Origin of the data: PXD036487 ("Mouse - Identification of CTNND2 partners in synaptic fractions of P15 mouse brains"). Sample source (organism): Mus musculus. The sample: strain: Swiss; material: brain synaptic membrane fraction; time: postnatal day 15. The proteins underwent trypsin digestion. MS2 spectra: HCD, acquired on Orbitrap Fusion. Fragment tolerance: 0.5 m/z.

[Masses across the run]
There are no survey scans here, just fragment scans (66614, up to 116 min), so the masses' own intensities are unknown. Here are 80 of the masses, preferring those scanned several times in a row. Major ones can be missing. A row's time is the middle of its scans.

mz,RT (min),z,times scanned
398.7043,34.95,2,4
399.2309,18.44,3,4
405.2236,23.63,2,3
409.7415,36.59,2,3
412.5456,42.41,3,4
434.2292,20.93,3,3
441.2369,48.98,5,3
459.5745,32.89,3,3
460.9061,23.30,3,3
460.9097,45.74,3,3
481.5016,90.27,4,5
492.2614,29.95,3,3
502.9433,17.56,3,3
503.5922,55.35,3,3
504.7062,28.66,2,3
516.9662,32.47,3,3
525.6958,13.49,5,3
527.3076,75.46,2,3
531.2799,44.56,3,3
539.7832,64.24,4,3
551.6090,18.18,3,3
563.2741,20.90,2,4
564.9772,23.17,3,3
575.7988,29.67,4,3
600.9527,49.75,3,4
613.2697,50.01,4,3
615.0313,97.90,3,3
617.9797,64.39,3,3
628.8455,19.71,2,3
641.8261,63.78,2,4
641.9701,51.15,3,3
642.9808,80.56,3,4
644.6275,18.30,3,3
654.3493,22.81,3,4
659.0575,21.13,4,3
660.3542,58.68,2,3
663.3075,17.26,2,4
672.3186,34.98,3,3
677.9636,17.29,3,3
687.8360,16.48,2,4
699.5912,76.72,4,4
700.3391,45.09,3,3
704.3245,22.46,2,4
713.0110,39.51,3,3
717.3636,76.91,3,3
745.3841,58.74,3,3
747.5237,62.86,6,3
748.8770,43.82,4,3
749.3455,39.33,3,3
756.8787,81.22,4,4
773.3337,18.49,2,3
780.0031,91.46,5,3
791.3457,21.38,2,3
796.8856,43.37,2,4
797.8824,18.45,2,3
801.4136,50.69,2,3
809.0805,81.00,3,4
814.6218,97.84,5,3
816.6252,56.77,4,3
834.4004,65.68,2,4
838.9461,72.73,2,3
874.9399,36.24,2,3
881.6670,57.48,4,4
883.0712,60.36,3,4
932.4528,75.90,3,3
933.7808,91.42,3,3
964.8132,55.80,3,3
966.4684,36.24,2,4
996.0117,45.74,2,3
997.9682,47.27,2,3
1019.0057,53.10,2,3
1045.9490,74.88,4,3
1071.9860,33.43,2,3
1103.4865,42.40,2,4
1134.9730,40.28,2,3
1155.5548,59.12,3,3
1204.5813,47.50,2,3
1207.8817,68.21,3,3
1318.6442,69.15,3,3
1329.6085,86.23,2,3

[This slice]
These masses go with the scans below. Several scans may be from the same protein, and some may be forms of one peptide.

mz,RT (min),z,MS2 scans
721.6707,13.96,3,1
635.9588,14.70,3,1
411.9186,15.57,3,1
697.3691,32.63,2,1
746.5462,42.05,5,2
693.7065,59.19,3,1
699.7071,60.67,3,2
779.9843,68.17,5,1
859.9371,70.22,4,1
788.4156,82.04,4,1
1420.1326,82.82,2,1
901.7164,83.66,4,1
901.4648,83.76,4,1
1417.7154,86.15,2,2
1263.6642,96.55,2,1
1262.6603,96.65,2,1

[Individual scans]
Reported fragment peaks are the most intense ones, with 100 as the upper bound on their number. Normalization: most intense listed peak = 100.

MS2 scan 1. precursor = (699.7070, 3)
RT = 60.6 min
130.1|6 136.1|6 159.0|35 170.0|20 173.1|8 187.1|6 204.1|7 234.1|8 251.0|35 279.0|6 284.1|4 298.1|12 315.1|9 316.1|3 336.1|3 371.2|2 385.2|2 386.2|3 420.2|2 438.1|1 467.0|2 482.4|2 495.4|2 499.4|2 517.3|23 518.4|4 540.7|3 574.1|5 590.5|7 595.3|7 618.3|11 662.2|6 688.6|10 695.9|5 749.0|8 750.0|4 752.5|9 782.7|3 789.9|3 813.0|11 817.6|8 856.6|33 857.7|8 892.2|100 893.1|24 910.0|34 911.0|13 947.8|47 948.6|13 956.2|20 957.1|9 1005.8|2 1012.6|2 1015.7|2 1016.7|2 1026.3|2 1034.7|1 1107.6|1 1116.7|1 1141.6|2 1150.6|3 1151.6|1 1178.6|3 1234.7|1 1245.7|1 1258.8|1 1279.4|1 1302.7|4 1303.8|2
What it could be:
  WQASQTSEVRESLPILPR, 0.99
Source protein: WD repeat and coiled-coil-containing protein (Wdcp, Q6NV72)
Marked peaks:
y3	385.2
y5	595.3
y9^2	540.7
y10^2	590.5
y13^2	749.0
y14^2	813.0
y15^2	856.6
y16^2	892.2
y17^2	956.2
b2	315.1
b3	386.2
b11	1302.7
b2-NH3 or y5^2	298.1
W immonium	159.0
b11 M+1	1303.8

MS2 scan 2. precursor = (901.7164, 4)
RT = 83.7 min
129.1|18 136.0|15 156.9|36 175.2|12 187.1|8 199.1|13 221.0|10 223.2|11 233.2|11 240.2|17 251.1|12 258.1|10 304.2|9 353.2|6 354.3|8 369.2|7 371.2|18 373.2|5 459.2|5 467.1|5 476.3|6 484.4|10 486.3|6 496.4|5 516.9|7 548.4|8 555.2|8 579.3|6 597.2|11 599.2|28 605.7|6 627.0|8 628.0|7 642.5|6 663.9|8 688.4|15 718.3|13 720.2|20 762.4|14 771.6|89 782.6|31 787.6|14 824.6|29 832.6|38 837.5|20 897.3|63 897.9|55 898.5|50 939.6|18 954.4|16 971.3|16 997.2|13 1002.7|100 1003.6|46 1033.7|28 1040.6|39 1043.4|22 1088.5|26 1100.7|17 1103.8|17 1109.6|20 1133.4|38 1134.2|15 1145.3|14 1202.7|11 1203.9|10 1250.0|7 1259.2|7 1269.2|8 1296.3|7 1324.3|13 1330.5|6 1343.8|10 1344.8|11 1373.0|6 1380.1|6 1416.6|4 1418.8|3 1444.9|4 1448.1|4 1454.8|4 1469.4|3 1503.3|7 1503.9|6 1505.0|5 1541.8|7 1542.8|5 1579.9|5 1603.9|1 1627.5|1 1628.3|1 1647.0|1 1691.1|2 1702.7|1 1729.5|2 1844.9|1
What it could be:
  EKLILPYVELDLHSYDLGIENRDATNDQVTK as its M+2 isotope, 0.98
Source protein: Isocitrate dehydrogenase [NADP] cytoplasmic (Idh1, O88844)
Marked peaks:
y9^2	496.4
y15^2	837.5
y19^2	1088.5
y20^2	1145.3
y21^2	1202.7
y22^2	1259.2
y25^2	1454.8
y26^2	1503.3
y26^3	1002.7
y27^3	1040.6
b2	258.1
b3	371.2
b4	484.4
b13^2	782.6
b27^3	1043.4
y1-H2O	129.1
b2-H2O	240.2
b3-NH3	354.3
b5-H2O	579.3
b8-NH3	939.6
b15-H2O^2	898.5
b5 or y16^3	597.2
Y immonium	136.0

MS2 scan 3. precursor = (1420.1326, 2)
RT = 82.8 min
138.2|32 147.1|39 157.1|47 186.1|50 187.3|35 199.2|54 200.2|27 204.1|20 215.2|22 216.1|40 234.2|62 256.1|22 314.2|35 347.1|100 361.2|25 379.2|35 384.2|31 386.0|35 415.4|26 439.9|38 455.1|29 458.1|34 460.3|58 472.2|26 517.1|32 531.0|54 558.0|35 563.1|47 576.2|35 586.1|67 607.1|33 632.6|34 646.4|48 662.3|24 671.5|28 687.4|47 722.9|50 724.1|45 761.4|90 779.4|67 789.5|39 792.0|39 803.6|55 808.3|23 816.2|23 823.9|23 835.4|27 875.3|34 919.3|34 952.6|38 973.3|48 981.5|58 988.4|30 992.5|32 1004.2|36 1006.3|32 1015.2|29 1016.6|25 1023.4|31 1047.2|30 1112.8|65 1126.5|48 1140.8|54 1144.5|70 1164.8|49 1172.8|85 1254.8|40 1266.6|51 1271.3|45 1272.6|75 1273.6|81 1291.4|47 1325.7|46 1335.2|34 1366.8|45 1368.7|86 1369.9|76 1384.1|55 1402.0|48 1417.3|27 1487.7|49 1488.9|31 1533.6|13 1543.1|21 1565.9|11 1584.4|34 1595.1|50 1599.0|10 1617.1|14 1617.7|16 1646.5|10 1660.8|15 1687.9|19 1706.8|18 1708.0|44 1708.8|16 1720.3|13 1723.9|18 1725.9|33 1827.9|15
What it could be:
  EMAQGSESSGTSAESQGAYSDFTALLSK, 0.99
Source protein: WD repeat and coiled-coil-containing protein (Wdcp, Q6NV72)
Marked peaks:
y1	147.1
y2	234.2
y3	347.1
y4	460.3
y7	779.4
y9	981.5
y10	1144.5
y12	1272.6
y14	1487.7
y16	1687.9
b5	517.1
y16-H2O^2	835.4
y14 M+1	1488.9

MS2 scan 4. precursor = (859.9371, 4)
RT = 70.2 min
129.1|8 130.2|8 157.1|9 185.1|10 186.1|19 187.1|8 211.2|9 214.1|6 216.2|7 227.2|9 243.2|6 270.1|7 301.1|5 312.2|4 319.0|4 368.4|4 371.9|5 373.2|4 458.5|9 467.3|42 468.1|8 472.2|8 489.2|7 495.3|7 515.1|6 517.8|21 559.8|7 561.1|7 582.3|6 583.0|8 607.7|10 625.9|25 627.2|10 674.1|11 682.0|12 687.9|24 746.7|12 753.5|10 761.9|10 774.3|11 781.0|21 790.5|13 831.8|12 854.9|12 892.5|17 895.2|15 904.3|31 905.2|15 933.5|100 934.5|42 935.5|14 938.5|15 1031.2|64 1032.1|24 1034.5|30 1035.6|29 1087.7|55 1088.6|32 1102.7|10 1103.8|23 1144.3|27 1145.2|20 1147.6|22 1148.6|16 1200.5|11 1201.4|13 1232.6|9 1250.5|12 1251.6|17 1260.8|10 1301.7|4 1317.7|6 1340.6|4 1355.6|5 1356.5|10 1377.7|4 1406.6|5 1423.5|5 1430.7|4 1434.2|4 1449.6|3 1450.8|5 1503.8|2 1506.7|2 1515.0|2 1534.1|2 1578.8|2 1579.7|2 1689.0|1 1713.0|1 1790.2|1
What it could be:
  ADREKFTDSLSPGSSPLSQGLLLTPNSSTQSGR as its M+3 isotope, 0.98
Source protein: WD repeat and coiled-coil-containing protein (Wdcp, Q6NV72)
Marked peaks:
y3	319.0
y9	933.5
y9^2	467.3
y10	1034.5
y10^2	517.8
y11	1147.6
y12	1260.8
y14	1430.7
b4	472.2
b11	1250.5
b11^2	625.9
b14^2	746.7
b15	1578.8
b17^2	895.2
b18^2	938.5
b20^2	1031.2
b21^2	1087.7
b22^2	1144.3
b23^2	1200.5
b24^2	1251.6
y1-H2O	157.1
y2-H2O	214.1
b11-H2O	1232.6
b20^3 or y13^2	687.9
parent-H2O^4	854.9
y9 M+1	934.5
y11 M+1	1148.6
b15 M+1	1579.7

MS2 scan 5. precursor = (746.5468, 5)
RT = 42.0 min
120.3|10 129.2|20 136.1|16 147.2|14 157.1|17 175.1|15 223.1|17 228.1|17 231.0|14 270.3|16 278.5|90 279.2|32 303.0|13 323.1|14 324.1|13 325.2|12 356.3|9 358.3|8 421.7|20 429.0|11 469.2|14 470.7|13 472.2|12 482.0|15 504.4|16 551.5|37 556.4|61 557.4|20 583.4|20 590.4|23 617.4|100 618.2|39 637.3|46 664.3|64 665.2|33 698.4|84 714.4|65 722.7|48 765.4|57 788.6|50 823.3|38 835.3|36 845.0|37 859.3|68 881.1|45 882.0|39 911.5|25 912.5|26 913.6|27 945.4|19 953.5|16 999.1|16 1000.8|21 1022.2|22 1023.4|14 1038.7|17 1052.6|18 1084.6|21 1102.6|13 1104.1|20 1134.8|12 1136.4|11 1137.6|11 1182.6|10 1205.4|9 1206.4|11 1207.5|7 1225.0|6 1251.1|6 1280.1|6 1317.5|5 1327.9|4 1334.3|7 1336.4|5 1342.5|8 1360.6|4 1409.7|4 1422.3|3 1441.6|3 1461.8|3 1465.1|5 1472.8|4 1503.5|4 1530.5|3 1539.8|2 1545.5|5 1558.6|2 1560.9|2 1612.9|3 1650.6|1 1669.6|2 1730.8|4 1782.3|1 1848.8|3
What it could be:
  KVQIPVSHPDPEPVSDNEDDSYDEEVHDPRAGR, 0.99
Source protein: Tight junction protein 1 (Tjp1, P39447)
Marked peaks:
y1	175.1
y3	303.0
y5	556.4
y5^2	278.5
y10^2	583.4
y12^2	722.7
y13	1530.5
y14^2	823.3
y15^2	881.1
y16^2	945.4
y27^3	1022.2
b2	228.1
b3	356.3
b4	469.2
b10^2	551.5
b12	1327.9
b12^2	664.3
b22^2	1225.0
y1-H2O	157.1
b10-NH3	1084.6
b17-H2O^2	911.5
Y immonium	136.1
y5 M+1	557.4

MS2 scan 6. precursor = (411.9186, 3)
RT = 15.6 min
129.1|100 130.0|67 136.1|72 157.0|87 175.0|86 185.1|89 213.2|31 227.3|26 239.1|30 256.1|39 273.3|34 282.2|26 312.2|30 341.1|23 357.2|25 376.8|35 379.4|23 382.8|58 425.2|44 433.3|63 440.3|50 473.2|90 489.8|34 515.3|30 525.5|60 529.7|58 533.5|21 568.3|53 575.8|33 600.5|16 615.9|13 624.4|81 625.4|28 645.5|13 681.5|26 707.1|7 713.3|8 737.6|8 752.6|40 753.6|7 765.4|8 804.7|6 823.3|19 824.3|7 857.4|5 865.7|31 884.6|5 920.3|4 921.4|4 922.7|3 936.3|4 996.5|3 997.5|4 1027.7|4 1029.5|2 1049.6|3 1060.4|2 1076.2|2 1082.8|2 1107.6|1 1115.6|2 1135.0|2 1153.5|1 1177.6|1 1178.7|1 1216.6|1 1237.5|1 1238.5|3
What it could be:
  SPALLAIQHRK, 0.99
Source protein: WD repeat and coiled-coil-containing protein (Wdcp, Q6NV72)
Marked peaks:
y3	440.3
y4	568.3
y5	681.5
y5^2	341.1
y6	752.6
y6^2	376.8
y7	865.7
y7^2	433.3
y8^2	489.8
y9	1049.6
y9^2	525.5
b2	185.1
b3	256.1
y1-H2O	129.1
b3-NH3	239.1
a2	157.0
y6 M+1	753.6

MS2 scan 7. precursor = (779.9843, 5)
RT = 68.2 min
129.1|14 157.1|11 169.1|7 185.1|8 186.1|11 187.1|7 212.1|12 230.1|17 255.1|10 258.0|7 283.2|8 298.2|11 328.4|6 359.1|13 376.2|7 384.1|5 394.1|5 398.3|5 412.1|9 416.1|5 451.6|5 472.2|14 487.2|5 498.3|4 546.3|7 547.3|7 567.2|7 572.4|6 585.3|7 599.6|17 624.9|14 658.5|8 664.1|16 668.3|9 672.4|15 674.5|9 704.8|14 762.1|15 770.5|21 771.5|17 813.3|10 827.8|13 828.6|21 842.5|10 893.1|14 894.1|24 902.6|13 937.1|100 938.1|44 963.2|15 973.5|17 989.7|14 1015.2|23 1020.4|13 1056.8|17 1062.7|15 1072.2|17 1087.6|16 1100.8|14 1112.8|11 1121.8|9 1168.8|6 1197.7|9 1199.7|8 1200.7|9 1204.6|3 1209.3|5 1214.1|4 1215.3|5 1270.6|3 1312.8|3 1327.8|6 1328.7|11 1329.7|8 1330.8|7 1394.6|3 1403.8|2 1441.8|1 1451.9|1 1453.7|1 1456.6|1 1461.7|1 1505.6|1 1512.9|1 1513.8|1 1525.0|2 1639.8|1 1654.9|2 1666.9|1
What it could be:
  GGPAEGQLQENDRVAMVNGVSMDNVEHAFAVQQLRK as its M+1 isotope, 0.80
Source protein: Tight junction protein 1 (Tjp1, P39447), if the peptide is right
Marked peaks:
y5	672.4
y7	842.5
y8	989.7
y10	1197.7
y10^2	599.6
y11^2	664.1
y13^2	770.5
y14	1654.9
y16^2	937.1
y18^2	1015.2
y19^2	1072.2
y20^2	1121.8
y28^3	1062.7
b3	212.1
b4	283.2
b5	412.1
b15^2	762.1
y1-H2O	129.1
y3-H2O	398.3
b5-H2O	394.1
a4	255.1
a5	384.1
b16^2 or y14^2	827.8

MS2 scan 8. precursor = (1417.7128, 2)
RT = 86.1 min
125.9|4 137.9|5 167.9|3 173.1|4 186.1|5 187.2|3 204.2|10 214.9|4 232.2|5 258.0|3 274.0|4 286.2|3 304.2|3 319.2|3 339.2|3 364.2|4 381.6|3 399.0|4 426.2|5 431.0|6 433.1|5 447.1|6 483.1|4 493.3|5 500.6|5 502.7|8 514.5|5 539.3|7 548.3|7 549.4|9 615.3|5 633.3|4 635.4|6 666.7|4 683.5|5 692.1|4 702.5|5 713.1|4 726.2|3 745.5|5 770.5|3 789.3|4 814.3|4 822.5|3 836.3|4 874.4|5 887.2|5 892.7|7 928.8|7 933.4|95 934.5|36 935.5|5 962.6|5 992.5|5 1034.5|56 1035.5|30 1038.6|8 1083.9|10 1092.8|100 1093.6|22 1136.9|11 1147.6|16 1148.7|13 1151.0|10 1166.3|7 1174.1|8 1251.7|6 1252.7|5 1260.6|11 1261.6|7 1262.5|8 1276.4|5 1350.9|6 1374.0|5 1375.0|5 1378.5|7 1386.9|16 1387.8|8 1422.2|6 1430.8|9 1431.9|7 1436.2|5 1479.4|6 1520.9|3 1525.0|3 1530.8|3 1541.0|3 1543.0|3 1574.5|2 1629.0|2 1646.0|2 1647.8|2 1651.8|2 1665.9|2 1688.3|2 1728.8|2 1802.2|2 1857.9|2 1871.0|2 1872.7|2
What it could be:
  FTDSLSPGSSPLSQGLLLTPNSSTQSGR, 0.99
Source protein: WD repeat and coiled-coil-containing protein (Wdcp, Q6NV72)
Marked peaks:
y2	232.2
y3	319.2
y4	447.1
y5	548.3
y6	635.4
y8	836.3
y9	933.4
y10	1034.5
y11	1147.6
y12	1260.6
y14	1430.8
y22^2	1092.8
b3	364.2
b13	1276.4
y22-H2O^2	1083.9
b4-H2O	433.1
b6-H2O	633.3
b9-H2O	874.4
b14-H2O	1386.9
y9 M+1	934.5
y10 M+1	1035.5
y11 M+1	1148.7
y12 M+1	1261.6
b14-H2O M+1	1387.8
y14 M+1	1431.9

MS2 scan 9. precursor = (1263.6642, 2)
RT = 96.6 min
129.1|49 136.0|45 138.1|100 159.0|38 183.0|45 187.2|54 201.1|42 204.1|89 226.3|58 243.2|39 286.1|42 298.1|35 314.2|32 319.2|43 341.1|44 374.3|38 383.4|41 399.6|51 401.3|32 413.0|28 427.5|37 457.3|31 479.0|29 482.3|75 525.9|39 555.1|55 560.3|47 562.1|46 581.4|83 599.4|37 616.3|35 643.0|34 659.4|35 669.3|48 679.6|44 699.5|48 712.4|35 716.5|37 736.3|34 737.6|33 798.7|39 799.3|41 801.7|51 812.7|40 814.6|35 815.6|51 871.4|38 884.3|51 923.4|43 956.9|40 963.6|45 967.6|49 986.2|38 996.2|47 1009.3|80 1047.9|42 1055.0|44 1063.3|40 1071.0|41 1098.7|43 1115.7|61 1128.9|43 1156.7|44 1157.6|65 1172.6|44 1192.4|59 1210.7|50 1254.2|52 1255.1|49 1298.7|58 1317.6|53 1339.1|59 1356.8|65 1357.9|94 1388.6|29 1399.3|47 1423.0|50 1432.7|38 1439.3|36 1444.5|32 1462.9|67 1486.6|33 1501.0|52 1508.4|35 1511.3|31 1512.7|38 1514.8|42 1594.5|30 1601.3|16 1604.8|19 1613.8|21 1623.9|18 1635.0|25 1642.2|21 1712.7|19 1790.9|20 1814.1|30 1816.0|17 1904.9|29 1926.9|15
What it could be:
  DAVLTVLTAQGVSIFPNVHQDGSR as its M+2 isotope, 0.98
Source protein: WD repeat and coiled-coil-containing protein (Wdcp, Q6NV72)
Marked peaks:
y3	319.2
y5	562.1
y6	699.5
y7	798.7
y10	1156.7
y12	1356.8
y14	1512.7
y18^2	963.6
b2	187.2
b3	286.1
b6	599.4
b7	712.4
y15-NH3	1623.9
b5-H2O	482.3
b6-H2O	581.4
a2	159.0

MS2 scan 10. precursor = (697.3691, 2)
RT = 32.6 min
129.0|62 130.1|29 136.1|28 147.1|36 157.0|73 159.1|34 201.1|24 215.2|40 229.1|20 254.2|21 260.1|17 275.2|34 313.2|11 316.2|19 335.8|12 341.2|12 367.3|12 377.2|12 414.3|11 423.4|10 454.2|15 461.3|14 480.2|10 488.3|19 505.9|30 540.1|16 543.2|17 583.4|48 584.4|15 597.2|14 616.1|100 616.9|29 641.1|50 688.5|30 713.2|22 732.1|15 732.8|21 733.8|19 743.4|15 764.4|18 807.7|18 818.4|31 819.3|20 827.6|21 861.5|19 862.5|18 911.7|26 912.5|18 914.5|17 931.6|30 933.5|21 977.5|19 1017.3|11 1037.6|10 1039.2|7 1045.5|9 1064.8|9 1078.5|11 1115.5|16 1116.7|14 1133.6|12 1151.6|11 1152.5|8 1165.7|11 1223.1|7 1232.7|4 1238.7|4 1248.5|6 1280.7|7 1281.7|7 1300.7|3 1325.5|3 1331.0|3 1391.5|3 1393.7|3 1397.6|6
What it could be:
  LDSFLERPSTTK, 0.99
Source protein: Kinesin-like protein KIF3C (Kif3c, O35066)
Marked peaks:
y1	147.1
y7	818.4
y8	931.6
y9	1078.5
y9^2	540.1
y10	1165.7
y10^2	583.4
y11	1280.7
y11^2	641.1
b2	229.1
b3	316.2
b7	861.5
b9	1045.5
y1-H2O	129.0
y8-NH3	914.5
a2	201.1
parent-H2O^2	688.5
y7 M+1	819.3

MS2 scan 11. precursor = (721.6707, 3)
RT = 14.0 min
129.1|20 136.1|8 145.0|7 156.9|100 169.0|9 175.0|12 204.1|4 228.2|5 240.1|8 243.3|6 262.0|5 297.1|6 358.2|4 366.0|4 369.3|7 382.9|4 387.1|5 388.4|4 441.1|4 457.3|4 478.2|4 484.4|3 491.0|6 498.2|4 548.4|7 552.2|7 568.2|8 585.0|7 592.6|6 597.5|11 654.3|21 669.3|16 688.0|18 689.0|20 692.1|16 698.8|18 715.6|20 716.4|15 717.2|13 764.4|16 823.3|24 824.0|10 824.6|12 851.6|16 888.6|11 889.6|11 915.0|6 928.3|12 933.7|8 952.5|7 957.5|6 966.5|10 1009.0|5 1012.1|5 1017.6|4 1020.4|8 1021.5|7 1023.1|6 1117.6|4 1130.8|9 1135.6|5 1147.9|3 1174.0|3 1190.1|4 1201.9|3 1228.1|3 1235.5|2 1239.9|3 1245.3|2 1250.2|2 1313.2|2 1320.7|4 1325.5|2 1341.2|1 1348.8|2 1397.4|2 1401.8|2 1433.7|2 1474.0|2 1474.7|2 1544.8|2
What it could be:
  EKEMPVEGQDQQTDSTKGR, 0.99
Source protein: RAS protein activator like 2 (Rasal2, E9PW37)
Marked peaks:
y1	175.0
y5	548.4
y7	764.4
y7^2	382.9
y9	1020.4
y10	1135.6
y10^2	568.2
y12	1320.7
y15^2	823.3
y18^2	1017.6
b3	387.1
b17^2	966.5
y1-H2O	156.9
y10-H2O	1117.6
b2-H2O	240.1
b3-H2O	369.3
b17-H2O^2	957.5

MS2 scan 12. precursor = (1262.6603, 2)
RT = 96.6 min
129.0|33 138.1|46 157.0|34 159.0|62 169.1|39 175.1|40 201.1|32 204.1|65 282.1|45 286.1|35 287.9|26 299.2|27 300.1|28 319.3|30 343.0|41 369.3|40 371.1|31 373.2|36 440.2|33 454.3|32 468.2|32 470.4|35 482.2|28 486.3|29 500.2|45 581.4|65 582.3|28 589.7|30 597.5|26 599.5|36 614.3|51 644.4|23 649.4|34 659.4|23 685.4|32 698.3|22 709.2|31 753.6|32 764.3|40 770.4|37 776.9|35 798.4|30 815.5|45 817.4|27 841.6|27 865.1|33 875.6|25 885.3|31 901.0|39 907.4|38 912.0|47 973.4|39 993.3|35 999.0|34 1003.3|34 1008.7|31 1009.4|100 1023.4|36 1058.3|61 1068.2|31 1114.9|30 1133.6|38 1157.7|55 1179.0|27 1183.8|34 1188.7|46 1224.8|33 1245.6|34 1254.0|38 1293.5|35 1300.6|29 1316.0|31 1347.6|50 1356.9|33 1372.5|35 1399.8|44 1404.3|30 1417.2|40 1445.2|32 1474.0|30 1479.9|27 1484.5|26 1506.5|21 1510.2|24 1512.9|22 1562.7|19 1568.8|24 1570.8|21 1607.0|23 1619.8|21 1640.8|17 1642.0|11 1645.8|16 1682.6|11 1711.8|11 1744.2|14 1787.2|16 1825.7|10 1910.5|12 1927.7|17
What it could be:
  DAVLTVLTAQGVSIFPNVHQDGSR, 0.98
Source protein: WD repeat and coiled-coil-containing protein (Wdcp, Q6NV72)
Marked peaks:
y1	175.1
y3	319.3
y7	798.4
y9	1009.4
y12	1356.9
y14	1512.9
y15	1640.8
y16	1711.8
b3	286.1
b5	500.2
b6	599.5
y1-H2O	157.0
b5-H2O	482.2
a2	159.0
parent-H2O^2	1254.0

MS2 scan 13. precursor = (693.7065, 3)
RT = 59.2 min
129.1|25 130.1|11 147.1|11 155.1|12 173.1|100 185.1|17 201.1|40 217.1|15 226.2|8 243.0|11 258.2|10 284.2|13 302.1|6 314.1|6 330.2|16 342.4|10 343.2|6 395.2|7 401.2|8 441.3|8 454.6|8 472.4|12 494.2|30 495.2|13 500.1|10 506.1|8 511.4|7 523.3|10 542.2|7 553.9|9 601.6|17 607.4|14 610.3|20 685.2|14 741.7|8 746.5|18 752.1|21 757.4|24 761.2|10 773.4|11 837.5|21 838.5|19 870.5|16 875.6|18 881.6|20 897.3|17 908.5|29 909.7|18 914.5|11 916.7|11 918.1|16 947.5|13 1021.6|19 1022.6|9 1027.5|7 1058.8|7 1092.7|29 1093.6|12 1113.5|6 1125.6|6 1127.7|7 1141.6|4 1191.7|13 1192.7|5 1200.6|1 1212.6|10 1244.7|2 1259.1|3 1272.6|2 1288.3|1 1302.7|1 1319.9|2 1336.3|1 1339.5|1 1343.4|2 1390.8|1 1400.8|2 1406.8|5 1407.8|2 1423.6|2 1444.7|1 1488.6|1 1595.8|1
What it could be:
  SIEATGNSQVAIATELPLHK, 0.99
Source protein: WD repeat and coiled-coil-containing protein (Wdcp, Q6NV72)
Marked peaks:
y1	147.1
y2	284.2
y5	607.4
y7	837.5
y8	908.5
y9	1021.6
y9^2	511.4
y10	1092.7
y11	1191.7
y12	1319.9
y13	1406.8
y14^2	761.2
y17^2	875.6
b2	201.1
b3	330.2
b4	401.2
y1-H2O	129.1
y14-H2O^2	752.1
b9-H2O	870.5
a2	173.1
a3	302.1
y4 or b10^2	494.2
y8 M+1	909.7
y9 M+1	1022.6
y10 M+1	1093.6
y11 M+1	1192.7
y13 M+1	1407.8

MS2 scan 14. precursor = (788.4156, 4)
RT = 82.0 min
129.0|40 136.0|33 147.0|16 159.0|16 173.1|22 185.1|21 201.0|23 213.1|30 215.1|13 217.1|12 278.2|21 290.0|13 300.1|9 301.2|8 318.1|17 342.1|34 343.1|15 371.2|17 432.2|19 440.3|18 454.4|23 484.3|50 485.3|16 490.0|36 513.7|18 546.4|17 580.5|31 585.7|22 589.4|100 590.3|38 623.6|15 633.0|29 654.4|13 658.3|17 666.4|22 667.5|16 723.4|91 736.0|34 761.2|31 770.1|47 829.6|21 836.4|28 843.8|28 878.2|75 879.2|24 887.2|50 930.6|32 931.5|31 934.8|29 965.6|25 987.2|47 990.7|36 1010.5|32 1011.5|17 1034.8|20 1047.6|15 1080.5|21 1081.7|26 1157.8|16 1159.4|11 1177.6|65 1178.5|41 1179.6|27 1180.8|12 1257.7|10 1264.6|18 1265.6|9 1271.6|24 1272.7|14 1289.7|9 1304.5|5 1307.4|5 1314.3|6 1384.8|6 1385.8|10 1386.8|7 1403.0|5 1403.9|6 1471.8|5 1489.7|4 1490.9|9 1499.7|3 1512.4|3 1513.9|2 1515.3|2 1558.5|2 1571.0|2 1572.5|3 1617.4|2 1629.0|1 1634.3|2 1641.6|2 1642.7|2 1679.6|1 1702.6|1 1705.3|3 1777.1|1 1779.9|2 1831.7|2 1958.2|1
What it could be:
  LEKIPIERESELTFSLSPDELGTSSIMK as its M+1 isotope, 0.90
  QLHELAPSIFFYLVDAEQGRLSGYQLR, 0.05
Another sequence also explains some of the peaks.
Source protein: Vacuolar protein sorting 13D (Vps13d, B1ART2)
Marked peaks (best match):
y1	147.0
y2	278.2
y6	666.4
y7	723.4
y8	836.4
y9	965.6
y10	1080.5
y11	1177.6
y11^2	589.4
y12	1264.6
y12^2	633.0
b3	371.2
b4	484.3
b13^2	770.1
b14^2	843.8
b15^2	887.2
b17^2	987.2
b20^2	1157.8
y1-H2O	129.0
y11-H2O	1159.4
b15-H2O^2	878.2
b16-H2O^2	934.8
a2	215.1
b4 M+1	485.3
y11 M+1	1178.5
y12 M+1	1265.6

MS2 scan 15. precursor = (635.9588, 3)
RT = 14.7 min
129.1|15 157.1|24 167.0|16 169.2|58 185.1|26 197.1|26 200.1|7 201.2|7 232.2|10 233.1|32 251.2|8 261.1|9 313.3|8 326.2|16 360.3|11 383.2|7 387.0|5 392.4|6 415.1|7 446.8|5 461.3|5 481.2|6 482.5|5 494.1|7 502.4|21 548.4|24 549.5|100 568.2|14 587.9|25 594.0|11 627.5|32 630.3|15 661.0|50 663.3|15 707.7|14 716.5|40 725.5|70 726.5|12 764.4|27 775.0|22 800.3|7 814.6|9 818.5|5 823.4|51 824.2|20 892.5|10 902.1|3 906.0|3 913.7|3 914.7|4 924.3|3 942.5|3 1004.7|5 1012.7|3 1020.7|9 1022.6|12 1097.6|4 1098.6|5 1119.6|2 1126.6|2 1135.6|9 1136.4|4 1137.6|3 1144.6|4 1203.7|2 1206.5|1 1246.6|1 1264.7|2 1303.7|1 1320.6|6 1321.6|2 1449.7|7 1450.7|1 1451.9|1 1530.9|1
Against scan 11, this peptide measures about 257.14 Da lighter. The peaks in common include that scan's y5, y7, y9, y10, y12 and y15^2.
What it could be:
  EMPVEGQDQQTDSTKGR, 0.99
Source protein: RAS protein activator like 2 (Rasal2, E9PW37)
Marked peaks:
y2	232.2
y3	360.3
y4	461.3
y5	548.4
y6	663.3
y7	764.4
y8	892.5
y8^2	446.8
y9	1020.7
y10	1135.6
y12	1320.6
y12^2	661.0
y13	1449.7
y13^2	725.5
y14^2	775.0
y15^2	823.4
y15^3	549.5
b2	261.1
y1-H2O	157.1
y13-H2O^2	716.5
y15-H2O^2	814.6
a2	233.1
y10^2 or b5-H2O	568.2
parent-H2O^3	630.3
y10 M+1	1136.4
y12 M+1	1321.6
y13 M+1	1450.7

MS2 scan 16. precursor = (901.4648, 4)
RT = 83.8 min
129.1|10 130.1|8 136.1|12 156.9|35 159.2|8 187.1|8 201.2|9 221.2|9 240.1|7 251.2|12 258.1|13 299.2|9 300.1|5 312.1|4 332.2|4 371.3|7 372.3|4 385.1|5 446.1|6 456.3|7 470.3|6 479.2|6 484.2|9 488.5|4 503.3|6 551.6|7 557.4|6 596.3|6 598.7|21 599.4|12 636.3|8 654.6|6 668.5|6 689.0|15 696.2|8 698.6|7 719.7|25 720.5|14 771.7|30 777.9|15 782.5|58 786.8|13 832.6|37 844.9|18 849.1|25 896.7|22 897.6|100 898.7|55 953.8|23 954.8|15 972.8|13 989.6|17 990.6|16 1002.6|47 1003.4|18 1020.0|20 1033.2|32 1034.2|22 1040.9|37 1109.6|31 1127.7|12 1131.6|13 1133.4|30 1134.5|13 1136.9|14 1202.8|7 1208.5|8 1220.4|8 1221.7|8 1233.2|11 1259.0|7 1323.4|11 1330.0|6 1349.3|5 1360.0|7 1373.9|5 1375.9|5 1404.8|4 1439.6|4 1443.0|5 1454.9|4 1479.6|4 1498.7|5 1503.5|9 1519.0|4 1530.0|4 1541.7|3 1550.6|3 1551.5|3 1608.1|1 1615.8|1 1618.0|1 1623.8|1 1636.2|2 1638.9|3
What it could be: no reliable match

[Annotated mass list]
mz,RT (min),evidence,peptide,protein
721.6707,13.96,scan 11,EKEMPVEGQDQQTDSTKGR,Rasal2
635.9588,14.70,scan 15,EMPVEGQDQQTDSTKGR,Rasal2
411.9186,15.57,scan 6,SPALLAIQHRK,Wdcp
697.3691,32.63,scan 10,LDSFLERPSTTK,Kif3c
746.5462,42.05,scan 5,KVQIPVSHPDPEPVSDNEDDSYDEEVHDPRAGR,Tjp1
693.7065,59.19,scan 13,SIEATGNSQVAIATELPLHK,Wdcp
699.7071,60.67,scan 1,WQASQTSEVRESLPILPR,Wdcp
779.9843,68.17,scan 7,GGPAEGQLQENDRVAMVNGVSMDNVEHAFAVQQLRK as its M+1 isotope (uncertain),"Tjp1, if the peptide is right"
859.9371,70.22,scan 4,ADREKFTDSLSPGSSPLSQGLLLTPNSSTQSGR as its M+3 isotope,Wdcp
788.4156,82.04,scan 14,LEKIPIERESELTFSLSPDELGTSSIMK as its M+1 isotope,Vps13d
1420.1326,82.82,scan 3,EMAQGSESSGTSAESQGAYSDFTALLSK,Wdcp
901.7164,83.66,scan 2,EKLILPYVELDLHSYDLGIENRDATNDQVTK as its M+2 isotope,Idh1
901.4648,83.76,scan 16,not assigned,-
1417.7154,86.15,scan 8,FTDSLSPGSSPLSQGLLLTPNSSTQSGR,Wdcp
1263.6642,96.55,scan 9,DAVLTVLTAQGVSIFPNVHQDGSR as its M+2 isotope,Wdcp
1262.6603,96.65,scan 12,DAVLTVLTAQGVSIFPNVHQDGSR,Wdcp

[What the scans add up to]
- Scans 1, 3, 4, 6, 8, 9, 12 and 13: 7 peptides of WD repeat and coiled-coil-containing protein (Wdcp, Q6NV72). These scans cover residues 73-83, 100-117, 125-148, 208-227 and 422-482 of its 663 residues.
- Scans 11 and 15: 2 peptides of RAS protein activator like 2 (Rasal2, E9PW37). These scans cover residues 108-126 of its 1286 residues.